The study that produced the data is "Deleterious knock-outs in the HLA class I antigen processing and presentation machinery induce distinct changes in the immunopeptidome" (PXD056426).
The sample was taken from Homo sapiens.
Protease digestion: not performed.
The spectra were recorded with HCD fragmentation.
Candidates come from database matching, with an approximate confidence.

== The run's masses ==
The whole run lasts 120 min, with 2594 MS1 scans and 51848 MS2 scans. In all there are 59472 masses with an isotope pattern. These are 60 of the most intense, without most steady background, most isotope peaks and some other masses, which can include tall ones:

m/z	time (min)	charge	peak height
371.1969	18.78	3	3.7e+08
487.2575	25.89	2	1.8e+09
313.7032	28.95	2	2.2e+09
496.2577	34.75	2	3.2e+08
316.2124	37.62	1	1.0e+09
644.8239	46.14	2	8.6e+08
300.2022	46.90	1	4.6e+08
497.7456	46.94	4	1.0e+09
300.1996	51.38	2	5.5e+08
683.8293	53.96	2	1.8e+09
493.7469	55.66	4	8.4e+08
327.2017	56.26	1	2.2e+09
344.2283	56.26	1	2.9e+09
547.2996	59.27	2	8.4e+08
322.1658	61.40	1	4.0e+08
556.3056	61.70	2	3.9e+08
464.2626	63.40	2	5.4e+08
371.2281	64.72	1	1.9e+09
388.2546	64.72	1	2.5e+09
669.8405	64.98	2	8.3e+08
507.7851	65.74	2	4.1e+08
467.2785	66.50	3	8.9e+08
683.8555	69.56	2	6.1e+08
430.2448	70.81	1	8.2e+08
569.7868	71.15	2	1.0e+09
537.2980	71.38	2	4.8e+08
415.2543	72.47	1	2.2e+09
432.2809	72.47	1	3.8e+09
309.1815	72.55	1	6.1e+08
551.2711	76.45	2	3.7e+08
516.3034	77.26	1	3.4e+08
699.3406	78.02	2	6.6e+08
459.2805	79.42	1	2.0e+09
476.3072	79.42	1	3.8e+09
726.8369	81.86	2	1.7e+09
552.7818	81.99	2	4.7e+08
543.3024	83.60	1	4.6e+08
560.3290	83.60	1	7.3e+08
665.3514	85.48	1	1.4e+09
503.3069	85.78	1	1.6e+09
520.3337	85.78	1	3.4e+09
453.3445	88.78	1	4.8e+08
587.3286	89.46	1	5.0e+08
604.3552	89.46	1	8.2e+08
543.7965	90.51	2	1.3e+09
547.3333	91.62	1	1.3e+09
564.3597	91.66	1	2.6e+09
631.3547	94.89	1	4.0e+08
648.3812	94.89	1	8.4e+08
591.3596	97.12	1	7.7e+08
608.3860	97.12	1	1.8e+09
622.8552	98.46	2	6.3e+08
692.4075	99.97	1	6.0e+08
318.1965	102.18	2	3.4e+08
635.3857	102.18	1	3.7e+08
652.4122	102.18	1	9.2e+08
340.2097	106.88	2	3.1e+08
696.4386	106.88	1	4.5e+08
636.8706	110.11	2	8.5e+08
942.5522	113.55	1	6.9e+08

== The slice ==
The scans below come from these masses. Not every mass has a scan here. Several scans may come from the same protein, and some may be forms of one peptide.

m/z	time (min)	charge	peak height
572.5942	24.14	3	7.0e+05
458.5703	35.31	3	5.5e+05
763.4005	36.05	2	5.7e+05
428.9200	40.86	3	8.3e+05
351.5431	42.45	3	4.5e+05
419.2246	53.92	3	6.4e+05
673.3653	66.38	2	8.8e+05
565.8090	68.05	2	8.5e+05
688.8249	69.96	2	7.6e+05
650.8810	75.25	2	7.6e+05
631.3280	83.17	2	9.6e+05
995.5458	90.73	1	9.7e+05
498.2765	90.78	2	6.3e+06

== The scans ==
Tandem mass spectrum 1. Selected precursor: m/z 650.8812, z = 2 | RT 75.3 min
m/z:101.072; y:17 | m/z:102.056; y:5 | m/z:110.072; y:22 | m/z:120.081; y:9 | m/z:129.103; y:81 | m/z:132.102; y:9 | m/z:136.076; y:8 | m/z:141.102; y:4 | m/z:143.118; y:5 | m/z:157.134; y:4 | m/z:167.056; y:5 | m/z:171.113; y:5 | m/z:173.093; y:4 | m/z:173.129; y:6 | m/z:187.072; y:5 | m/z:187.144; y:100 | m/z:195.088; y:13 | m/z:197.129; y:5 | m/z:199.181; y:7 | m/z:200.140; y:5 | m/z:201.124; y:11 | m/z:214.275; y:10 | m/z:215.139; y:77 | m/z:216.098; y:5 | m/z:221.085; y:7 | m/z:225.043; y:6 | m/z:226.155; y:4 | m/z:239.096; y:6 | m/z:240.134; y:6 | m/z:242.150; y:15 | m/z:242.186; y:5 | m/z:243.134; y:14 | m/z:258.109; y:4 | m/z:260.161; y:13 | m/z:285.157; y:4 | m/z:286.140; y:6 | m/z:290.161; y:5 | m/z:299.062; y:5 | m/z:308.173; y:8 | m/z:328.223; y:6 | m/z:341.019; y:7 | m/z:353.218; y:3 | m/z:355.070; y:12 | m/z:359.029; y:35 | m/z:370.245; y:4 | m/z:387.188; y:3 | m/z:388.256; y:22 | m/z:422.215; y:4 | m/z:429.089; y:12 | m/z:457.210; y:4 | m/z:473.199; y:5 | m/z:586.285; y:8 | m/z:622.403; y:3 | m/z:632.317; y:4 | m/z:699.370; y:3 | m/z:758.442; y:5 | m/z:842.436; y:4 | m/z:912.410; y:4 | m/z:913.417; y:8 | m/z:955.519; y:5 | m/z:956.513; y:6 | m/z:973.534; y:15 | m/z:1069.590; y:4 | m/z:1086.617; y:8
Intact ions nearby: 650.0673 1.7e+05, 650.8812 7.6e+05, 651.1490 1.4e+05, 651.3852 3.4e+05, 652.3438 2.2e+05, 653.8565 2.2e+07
Peak annotations:
132.102	y1
260.161	y2
388.256	y3
758.442	y6
973.534	y8
1086.617	y9
215.139	b2
328.223	b3
242.150	y2-18
243.134	y2-17
370.245	y3-18
955.519	y8-18
956.513	y8-17
1069.590	y9-17
197.129	b2-18
187.144	a2
473.199	internal SQEQ
101.072	Imm-Q
102.056	Imm-E
Top hit: TLLSQEQIKQI [99%]
Source protein: Eukaryotic translation initiation factor 3 subunit B (EIF3B, P55884)

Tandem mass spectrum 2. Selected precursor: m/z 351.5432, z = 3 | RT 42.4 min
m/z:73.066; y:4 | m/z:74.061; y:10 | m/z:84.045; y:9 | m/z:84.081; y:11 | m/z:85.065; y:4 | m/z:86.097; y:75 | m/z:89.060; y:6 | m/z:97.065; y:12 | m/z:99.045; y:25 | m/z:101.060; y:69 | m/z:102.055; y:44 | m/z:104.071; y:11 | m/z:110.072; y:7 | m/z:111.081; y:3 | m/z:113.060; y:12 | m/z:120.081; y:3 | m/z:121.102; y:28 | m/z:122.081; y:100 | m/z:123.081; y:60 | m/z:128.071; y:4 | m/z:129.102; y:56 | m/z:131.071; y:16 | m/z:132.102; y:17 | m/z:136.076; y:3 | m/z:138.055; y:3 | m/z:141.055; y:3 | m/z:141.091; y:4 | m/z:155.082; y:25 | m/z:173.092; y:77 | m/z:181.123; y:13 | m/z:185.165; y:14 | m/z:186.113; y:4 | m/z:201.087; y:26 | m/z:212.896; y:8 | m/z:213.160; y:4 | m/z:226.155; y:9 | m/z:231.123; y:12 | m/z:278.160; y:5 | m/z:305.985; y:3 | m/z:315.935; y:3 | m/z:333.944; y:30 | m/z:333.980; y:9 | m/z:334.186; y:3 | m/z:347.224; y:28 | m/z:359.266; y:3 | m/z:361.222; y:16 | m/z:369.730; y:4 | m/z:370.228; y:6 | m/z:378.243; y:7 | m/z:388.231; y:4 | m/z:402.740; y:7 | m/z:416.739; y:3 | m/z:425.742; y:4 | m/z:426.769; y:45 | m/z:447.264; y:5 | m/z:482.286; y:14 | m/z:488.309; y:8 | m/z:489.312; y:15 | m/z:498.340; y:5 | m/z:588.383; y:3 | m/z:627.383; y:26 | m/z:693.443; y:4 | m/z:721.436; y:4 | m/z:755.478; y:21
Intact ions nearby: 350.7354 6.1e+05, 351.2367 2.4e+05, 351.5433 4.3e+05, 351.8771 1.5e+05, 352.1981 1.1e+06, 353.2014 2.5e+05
Peak annotations:
132.102	y1
498.340	y4
627.383	y5
755.478	y6
378.243	y6(2+)
426.769	y7(2+)
201.087	b2
369.730	y6-17(2+)
482.286	y8-18(2+)
173.092	a2
721.436	internal PKERPL
84.045	Imm-E-18
84.081	Imm-K-17
86.097	Imm-L/I
102.055	Imm-E
Top hit: AEPKERPLL [99%]
Source protein: AF4/FMR2 family member 2 (AFF2, P51816)

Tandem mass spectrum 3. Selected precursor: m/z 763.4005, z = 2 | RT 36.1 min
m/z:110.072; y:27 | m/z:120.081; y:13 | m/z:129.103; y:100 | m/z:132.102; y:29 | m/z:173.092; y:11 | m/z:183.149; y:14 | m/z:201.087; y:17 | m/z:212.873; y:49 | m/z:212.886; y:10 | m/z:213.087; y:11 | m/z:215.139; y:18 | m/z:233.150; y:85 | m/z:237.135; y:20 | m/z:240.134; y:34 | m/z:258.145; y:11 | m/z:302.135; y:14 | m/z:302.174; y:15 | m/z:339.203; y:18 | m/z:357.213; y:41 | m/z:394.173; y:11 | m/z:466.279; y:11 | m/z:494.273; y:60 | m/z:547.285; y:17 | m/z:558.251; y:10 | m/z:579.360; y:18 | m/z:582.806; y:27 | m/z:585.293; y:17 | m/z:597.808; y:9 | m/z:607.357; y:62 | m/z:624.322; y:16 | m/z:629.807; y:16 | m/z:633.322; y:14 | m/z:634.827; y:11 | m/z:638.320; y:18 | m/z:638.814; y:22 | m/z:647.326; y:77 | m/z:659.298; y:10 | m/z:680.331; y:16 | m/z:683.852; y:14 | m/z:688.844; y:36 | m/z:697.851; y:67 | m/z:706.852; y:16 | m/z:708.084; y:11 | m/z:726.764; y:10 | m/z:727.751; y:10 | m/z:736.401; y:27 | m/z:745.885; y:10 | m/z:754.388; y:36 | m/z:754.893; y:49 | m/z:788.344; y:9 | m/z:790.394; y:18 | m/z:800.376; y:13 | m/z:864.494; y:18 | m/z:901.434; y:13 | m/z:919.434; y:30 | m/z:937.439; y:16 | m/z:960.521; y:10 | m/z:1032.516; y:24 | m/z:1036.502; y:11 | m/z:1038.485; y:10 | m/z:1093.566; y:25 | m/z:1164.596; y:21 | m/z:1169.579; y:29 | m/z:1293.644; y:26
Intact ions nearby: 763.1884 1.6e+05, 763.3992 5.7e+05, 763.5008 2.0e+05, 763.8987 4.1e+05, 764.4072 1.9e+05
Peak annotations:
132.102	y1
233.150	y2
790.394	y7
919.434	y8
1032.516	y9
1169.579	y10
585.293	y10(2+)
634.827	y11(2+)
258.145	b2
357.213	b3
494.273	b4
607.357	b5
736.401	b6
864.494	b7
1093.566	b9
547.285	b9(2+)
1164.596	b10
582.806	b10(2+)
1293.644	b11
647.326	b11(2+)
697.851	b12(2+)
215.139	y2-18
901.434	y8-18
240.134	b2-18
339.203	b3-18
960.521	b8-18
638.320	b11-18(2+)
638.814	b11-17(2+)
688.844	b12-18(2+)
466.279	a4
579.360	a5
754.388	precursor-18(2+)
173.092	internal AE-28
201.087	internal AE
237.135	internal VH
302.135	internal AET
110.072	Imm-H
754.893	precursor-18(2+) isotope
Top hit: KEVHIEKNDAETL [99%]
Source protein: Condensin complex subunit 3 (NCAPG, Q9BPX3)

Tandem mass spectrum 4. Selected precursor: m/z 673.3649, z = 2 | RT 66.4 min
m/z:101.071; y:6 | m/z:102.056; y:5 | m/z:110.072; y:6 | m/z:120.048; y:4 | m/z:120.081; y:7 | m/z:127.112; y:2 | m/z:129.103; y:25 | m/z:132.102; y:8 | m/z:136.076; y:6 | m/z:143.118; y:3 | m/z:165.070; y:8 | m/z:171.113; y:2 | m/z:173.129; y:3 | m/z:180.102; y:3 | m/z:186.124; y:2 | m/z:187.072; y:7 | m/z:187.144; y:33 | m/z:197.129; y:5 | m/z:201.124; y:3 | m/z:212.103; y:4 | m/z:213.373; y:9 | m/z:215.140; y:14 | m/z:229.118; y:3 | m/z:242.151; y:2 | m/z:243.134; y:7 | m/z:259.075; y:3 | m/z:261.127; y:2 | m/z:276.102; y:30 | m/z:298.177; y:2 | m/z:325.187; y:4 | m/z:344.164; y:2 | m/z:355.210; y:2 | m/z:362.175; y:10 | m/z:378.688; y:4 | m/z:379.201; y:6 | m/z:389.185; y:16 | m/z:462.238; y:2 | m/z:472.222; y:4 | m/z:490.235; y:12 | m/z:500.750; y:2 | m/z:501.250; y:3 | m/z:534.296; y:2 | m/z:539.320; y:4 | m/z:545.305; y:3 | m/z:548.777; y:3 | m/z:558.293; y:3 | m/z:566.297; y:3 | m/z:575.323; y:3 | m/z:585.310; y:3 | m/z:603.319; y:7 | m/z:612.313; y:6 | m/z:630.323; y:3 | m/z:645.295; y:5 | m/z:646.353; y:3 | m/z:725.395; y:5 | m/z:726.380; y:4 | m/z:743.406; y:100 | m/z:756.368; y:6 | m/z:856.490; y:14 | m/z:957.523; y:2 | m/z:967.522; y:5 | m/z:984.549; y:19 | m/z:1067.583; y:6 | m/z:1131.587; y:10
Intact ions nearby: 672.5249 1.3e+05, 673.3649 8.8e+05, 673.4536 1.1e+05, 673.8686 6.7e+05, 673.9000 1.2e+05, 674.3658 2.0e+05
Peak annotations:
132.102	y1
545.305	y4
646.353	y5
743.406	y6
856.490	y7
984.549	y8
1131.587	y9
566.297	y9(2+)
215.140	b2
362.175	b3
490.235	b4
603.319	b5
957.523	b8
243.134	y2-18
725.395	y6-18
726.380	y6-17
967.522	y8-17
1067.583	y9-64
534.296	y9-64(2+)
197.129	b2-18
298.177	b3-64
344.164	b3-18
472.222	b4-18
539.320	b5-64
585.310	b5-18
187.144	a2
462.238	a4
575.323	a5
242.151	internal QL
261.127	internal LM[Oxidation]
276.102	internal M[Oxidation]Q
355.210	internal PTR
389.185	internal LM[Oxidation]Q
612.313	internal PTRQE
101.071	Imm-Q
102.056	Imm-E
Top hit: TLM[Oxidation]QLPTRQEI [99%]
Source protein: Eukaryotic translation initiation factor 3 subunit B (EIF3B, P55884)

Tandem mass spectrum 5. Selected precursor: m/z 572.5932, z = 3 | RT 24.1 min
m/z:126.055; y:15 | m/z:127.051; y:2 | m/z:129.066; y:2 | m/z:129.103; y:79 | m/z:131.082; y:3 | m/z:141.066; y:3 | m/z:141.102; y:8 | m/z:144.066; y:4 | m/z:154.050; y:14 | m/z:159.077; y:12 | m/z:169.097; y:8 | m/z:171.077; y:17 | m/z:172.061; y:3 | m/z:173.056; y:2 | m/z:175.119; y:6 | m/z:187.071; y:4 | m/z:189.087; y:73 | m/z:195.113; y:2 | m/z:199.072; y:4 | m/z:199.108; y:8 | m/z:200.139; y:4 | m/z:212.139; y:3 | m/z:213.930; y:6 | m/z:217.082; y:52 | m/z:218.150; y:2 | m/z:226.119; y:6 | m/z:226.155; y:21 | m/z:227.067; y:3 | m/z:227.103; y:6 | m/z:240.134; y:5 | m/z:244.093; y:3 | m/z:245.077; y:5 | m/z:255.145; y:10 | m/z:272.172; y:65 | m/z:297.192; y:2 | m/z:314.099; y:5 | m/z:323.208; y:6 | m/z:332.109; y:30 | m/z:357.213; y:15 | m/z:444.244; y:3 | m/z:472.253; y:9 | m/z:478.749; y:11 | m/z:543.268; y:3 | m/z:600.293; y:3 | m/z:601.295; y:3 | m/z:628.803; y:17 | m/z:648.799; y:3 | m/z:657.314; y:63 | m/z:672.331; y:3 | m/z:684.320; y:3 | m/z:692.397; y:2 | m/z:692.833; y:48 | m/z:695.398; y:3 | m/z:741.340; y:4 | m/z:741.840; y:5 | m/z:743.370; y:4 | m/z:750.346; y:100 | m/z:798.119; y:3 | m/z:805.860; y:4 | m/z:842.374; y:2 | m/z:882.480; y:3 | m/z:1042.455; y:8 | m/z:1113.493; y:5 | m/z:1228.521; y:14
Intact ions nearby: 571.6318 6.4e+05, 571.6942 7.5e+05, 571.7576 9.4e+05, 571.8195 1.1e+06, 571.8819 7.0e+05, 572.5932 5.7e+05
Peak annotations:
175.119	y1
272.172	y2
472.253	y4
601.295	y5
672.331	y6
743.370	y7
478.749	y9(2+)
543.268	y10(2+)
600.293	y11(2+)
628.803	y12(2+)
657.314	y13(2+)
692.833	y14(2+)
750.346	y15(2+)
217.082	b2
332.109	b3
255.145	y2-17
648.799	y13-17(2+)
684.320	y14-17(2+)
741.340	y15-18(2+)
741.840	y15-17(2+)
805.860	y16-18(2+)
199.072	b2-18
314.099	b3-18
189.087	a2
129.066	internal AG
159.077	internal DA-28
187.071	internal DA
199.108	internal EP-28
227.067	internal ED-18
227.103	internal EP
244.093	internal NE
245.077	internal ED
Top hit: SEDAGGNEGRAAEAEPR [99%]
Source protein: Eukaryotic translation initiation factor 3 subunit B (EIF3B, P55884)

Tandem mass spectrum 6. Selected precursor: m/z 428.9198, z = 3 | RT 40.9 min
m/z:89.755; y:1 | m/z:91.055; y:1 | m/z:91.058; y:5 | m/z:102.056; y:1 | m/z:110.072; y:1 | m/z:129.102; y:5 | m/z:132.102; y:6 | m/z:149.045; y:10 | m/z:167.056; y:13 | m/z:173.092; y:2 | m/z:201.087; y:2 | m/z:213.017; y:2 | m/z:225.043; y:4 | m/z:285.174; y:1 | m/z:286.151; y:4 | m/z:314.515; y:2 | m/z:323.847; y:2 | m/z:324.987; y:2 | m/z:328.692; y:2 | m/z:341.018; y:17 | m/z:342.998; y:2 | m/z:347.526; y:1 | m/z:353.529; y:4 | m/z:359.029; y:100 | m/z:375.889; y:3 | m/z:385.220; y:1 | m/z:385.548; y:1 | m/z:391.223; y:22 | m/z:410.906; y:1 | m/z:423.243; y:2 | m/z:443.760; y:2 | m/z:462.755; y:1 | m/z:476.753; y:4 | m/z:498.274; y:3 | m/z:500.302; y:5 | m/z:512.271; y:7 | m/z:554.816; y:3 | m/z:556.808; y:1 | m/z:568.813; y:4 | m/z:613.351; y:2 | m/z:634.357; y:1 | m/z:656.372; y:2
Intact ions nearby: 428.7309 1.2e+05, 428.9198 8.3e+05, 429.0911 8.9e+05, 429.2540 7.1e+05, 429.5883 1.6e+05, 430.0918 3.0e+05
Peak annotations:
132.102	y1
443.760	y7(2+)
500.302	y8(2+)
286.151	b2
476.753	b7-17(2+)
512.271	b8-17(2+)
568.813	b9-17(2+)
423.243	precursor-17(3+)
102.056	Imm-E
Top hit: RELREREALL [90%]
Source protein: A-kinase anchor protein 13 (AKAP13, Q12802)

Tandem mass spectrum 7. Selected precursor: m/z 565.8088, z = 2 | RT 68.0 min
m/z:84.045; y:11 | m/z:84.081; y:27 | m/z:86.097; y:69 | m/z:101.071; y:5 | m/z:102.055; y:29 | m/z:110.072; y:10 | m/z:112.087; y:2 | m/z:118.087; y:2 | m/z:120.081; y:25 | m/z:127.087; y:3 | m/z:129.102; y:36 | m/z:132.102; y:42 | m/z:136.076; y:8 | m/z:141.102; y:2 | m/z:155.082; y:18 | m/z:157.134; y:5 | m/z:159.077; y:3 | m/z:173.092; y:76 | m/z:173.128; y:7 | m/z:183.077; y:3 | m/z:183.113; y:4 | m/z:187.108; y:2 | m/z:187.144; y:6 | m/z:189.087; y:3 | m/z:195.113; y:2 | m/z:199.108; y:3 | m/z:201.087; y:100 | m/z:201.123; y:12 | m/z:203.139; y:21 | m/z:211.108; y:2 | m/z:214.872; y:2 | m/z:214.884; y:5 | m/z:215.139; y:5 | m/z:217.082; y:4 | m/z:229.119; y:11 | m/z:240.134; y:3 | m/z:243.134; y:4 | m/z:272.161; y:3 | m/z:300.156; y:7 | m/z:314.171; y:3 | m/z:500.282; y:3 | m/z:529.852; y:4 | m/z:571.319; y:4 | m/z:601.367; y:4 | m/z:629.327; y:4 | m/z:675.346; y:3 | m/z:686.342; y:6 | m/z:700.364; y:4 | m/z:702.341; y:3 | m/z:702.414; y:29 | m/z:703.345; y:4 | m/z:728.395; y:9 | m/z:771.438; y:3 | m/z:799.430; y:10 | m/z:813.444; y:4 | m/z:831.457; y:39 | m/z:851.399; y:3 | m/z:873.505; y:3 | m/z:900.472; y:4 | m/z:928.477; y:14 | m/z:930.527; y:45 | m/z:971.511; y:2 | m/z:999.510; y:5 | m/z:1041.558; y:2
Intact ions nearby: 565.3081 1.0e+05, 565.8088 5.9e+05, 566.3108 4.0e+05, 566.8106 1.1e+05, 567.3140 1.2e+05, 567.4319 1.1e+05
Peak annotations:
132.102	y1
203.139	y2
601.367	y5
702.414	y6
831.457	y7
930.527	y8
201.087	b2
300.156	b3
686.342	b6
799.430	b7
928.477	b8
999.510	b9
314.171	y3-18
813.444	y7-18
1041.558	y9-18
183.077	b2-18
173.092	a2
272.161	a3
771.438	a7
971.511	a9
201.123	internal EV-28
211.108	internal EV-18
215.139	internal IE-28
229.119	internal EV
243.134	internal IE
500.282	internal ETRI
84.045	Imm-E-18
86.097	Imm-L/I
102.055	Imm-E
112.087	Imm-R-17
Top hit: AEVETRIEAL [99%]
Source protein: Exocyst complex component 2 (EXOC2, Q96KP1)

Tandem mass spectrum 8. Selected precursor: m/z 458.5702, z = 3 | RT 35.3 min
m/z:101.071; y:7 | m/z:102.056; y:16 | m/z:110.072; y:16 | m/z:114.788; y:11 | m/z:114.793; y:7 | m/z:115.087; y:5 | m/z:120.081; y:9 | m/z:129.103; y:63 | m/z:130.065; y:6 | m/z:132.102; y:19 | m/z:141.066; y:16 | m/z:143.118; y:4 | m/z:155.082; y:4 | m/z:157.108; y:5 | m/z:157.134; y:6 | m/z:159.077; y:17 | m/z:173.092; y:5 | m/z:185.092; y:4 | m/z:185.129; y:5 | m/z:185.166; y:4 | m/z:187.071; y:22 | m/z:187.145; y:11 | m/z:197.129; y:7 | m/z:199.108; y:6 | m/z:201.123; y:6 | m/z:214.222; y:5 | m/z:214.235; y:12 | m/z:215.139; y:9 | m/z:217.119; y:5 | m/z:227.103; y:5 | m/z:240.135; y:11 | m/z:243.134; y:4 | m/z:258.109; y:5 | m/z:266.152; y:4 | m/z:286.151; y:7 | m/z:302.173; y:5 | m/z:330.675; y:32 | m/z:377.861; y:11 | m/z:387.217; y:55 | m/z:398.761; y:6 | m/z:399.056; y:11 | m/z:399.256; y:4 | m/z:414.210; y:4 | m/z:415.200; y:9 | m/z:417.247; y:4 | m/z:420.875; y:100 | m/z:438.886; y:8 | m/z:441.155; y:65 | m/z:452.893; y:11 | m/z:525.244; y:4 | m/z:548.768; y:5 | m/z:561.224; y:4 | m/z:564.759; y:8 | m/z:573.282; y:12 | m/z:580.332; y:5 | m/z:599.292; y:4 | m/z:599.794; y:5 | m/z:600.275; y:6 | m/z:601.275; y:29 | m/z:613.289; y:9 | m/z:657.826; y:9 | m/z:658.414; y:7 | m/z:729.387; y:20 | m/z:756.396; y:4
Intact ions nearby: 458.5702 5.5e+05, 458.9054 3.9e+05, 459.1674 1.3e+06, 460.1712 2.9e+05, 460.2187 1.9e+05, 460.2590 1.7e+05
Peak annotations:
132.102	y1
417.247	y3
387.217	y6(2+)
286.151	b2
601.275	b4
243.134	y2-18
756.396	y6-17
548.768	b8-17(2+)
613.289	b9-17(2+)
573.282	a4
452.893	precursor-17(3+)
102.056	Imm-E
Top hit: REWEAREREL [90%]
Source protein: A-kinase anchor protein 13 (AKAP13, Q12802)

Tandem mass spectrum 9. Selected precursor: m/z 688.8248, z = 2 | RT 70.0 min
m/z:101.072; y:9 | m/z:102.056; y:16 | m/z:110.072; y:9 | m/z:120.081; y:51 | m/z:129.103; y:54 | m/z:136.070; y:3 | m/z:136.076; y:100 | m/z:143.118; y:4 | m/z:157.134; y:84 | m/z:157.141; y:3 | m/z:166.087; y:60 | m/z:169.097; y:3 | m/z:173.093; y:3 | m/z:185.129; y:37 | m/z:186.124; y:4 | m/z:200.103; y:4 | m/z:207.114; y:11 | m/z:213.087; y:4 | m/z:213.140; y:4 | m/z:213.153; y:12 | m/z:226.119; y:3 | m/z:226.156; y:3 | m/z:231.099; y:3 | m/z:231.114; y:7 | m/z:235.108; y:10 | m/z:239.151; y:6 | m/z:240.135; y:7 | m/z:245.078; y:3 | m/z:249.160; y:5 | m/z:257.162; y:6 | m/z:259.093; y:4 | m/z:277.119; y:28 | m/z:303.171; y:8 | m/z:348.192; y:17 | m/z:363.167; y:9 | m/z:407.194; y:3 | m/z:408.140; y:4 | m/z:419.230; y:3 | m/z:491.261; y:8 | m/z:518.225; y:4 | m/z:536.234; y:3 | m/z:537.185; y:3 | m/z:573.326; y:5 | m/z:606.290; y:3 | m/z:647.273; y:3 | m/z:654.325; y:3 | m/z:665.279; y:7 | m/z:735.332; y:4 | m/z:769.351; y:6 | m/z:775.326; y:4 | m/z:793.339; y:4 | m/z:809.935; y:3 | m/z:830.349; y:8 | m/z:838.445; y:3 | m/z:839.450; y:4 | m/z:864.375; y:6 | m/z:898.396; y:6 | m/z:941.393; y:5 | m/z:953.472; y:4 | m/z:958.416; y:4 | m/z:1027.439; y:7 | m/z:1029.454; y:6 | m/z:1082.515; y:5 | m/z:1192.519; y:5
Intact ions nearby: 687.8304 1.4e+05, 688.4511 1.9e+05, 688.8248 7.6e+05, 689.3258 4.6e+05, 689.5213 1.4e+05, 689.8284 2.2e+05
Peak annotations:
166.087	y1
958.416	y7
1029.454	y8
1192.519	y9
185.129	b2
348.192	b3
419.230	b4
838.445	b7
953.472	b8
1082.515	b9
277.119	y2-18
941.393	y7-17
157.134	a2
200.103	internal AQ
207.114	internal YA-28
231.099	internal EE-28
235.108	internal YA
245.078	internal DE
257.162	internal QK
259.093	internal EE
363.167	internal YAQ
407.194	internal KYD
408.140	internal YDE
491.261	internal YAQK
536.234	internal KYDE
537.185	internal YDEE
101.072	Imm-Q
102.056	Imm-E
120.081	Imm-F
136.076	Imm-Y
Top hit: ALYAQKYDEEF [99%]
Source protein: Exportin-2 (CSE1L, P55060)

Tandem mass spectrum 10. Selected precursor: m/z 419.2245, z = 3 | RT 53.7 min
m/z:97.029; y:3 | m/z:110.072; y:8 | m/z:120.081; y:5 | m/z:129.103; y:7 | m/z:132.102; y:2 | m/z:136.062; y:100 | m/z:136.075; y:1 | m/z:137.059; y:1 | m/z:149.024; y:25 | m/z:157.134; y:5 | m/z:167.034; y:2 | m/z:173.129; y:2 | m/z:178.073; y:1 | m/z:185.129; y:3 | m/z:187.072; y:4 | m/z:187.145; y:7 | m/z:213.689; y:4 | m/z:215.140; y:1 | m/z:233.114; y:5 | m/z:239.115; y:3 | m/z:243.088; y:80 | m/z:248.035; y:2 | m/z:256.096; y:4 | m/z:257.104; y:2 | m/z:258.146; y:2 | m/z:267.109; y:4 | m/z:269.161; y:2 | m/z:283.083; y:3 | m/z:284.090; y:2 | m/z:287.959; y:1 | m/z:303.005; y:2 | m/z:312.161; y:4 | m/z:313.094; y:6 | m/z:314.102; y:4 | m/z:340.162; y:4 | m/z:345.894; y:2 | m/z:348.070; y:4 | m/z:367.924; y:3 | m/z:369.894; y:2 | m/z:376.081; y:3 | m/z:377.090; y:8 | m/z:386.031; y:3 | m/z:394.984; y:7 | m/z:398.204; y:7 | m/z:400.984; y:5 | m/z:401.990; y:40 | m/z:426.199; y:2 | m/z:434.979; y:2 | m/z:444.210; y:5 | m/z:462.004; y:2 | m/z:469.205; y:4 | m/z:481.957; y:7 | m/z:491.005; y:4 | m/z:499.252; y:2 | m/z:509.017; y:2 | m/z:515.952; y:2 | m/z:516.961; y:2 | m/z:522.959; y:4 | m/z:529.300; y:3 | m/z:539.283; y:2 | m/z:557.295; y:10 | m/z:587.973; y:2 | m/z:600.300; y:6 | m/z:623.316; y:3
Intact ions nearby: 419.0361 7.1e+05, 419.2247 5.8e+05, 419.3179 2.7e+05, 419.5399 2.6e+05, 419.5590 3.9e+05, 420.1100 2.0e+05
Peak annotations:
132.102	y1
398.204	y3
499.252	y4
600.300	y5
258.146	b2
444.210	b4
557.295	b5
426.199	b4-18
539.283	b5-18
529.300	a5
110.072	Imm-H
Top hit: KEADLVTTHEL [90%]
Source protein: Disintegrin and metalloproteinase domain-containing protein 17 (ADAM17, P78536)

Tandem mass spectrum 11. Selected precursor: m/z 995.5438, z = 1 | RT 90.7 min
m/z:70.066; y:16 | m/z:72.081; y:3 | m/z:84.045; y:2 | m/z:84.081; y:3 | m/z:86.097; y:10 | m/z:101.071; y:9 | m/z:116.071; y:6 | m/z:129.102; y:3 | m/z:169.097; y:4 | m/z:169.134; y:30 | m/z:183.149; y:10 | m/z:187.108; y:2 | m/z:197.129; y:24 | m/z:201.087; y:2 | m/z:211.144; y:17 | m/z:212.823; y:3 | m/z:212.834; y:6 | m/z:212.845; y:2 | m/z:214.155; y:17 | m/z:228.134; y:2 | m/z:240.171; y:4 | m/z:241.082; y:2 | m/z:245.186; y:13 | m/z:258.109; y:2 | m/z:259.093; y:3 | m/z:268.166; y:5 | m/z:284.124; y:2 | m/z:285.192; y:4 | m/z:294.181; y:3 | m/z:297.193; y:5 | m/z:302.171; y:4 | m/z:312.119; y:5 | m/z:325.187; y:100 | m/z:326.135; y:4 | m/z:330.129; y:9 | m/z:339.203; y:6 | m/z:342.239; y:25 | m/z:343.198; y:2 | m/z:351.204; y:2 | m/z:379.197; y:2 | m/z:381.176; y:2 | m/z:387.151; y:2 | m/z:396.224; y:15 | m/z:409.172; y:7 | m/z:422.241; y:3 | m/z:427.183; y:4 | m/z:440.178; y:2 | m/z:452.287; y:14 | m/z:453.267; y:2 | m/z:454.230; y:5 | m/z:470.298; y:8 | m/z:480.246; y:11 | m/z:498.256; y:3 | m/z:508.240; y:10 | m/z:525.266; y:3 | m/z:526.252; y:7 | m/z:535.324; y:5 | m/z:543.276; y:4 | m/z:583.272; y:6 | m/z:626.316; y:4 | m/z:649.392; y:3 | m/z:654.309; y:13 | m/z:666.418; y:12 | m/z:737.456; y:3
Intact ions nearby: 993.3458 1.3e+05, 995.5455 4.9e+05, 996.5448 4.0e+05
Peak annotations:
245.186	y2
342.239	y3
470.298	y4
666.418	y6
737.456	y7
259.093	b2
330.129	b3
427.183	b4
526.252	b5
654.309	b6
452.287	y4-18
453.267	y4-17
649.392	y6-17
409.172	b4-18
508.240	b5-18
498.256	a5
626.316	a6
268.166	internal APV
325.187	internal PVQ
339.203	internal QPI
396.224	internal APVQ
422.241	internal PVQP
535.324	internal PVQPI
70.066	Imm-P
72.081	Imm-V
84.045	Imm-E-18
86.097	Imm-L/I
101.071	Imm-Q
Top hit: EEAPVQPIL [99%]
Source protein: Histone-lysine N-methyltransferase NSD3 (NSD3, Q9BZ95)

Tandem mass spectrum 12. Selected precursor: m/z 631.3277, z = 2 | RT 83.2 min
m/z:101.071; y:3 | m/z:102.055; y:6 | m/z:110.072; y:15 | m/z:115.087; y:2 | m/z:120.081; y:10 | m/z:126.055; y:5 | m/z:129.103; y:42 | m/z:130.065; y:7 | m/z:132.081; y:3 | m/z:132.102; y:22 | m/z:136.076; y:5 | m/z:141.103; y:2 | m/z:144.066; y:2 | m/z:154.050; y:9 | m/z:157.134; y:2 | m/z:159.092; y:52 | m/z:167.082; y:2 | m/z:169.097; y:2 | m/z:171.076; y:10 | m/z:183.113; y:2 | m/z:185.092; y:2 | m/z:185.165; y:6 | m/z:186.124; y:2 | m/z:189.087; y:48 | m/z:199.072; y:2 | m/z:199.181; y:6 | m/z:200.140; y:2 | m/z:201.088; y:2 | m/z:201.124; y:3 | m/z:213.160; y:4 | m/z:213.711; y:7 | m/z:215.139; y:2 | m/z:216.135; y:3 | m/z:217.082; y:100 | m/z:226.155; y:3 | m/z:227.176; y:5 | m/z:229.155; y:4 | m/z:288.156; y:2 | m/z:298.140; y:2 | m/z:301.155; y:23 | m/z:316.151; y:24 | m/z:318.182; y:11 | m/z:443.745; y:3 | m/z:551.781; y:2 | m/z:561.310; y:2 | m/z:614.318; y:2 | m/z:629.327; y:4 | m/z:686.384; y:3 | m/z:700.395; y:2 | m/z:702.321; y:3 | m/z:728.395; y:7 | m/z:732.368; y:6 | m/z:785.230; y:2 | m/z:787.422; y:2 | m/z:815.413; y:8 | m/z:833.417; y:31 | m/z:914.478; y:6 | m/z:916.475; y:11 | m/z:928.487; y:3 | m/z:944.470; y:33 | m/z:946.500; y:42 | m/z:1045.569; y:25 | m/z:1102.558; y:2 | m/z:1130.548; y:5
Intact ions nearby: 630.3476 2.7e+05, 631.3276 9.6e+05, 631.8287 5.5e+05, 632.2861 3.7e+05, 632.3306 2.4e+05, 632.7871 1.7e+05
Peak annotations:
132.102	y1
318.182	y2
732.368	y5
833.417	y6
946.500	y7
1045.569	y8
217.082	b2
316.151	b3
686.384	b6
944.470	b8
1130.548	b9
928.487	y7-18
199.072	b2-18
298.140	b3-18
189.087	a2
288.156	a3
916.475	a8
1102.558	a9
185.165	internal VL-28
213.160	internal VL
215.139	internal LT
102.055	Imm-E
159.092	Imm-W
Top hit: SEVLTREEWL [99%]
Source protein: TBC1 domain family member 31 (TBC1D31, Q96DN5)

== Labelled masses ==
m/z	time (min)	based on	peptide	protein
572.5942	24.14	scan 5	SEDAGGNEGRAAEAEPR	EIF3B
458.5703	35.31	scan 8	REWEAREREL	AKAP13
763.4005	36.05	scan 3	KEVHIEKNDAETL	NCAPG
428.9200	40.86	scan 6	RELREREALL	AKAP13
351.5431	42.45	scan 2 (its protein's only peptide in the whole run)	AEPKERPLL	AFF2 (rests on one peptide)
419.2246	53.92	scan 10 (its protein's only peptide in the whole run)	KEADLVTTHEL	ADAM17 (rests on one peptide)
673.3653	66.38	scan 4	TLM[Oxidation]QLPTRQEI	EIF3B
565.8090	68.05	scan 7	AEVETRIEAL	EXOC2
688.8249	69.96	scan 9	ALYAQKYDEEF	CSE1L
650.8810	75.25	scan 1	TLLSQEQIKQI	EIF3B
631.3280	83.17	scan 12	SEVLTREEWL	TBC1D31
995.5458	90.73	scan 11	EEAPVQPIL	NSD3
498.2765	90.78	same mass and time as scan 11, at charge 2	EEAPVQPIL	NSD3

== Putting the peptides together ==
- Scans 1, 4 and 5: 3 peptides of Eukaryotic translation initiation factor 3 subunit B (EIF3B, P55884). These scans cover residues 125-141, 494-504 and 710-720 of its 814 residues.
- Scans 6 and 8: 2 peptides of A-kinase anchor protein 13 (AKAP13, Q12802). These scans cover residues 2603-2619 of its 2813 residues.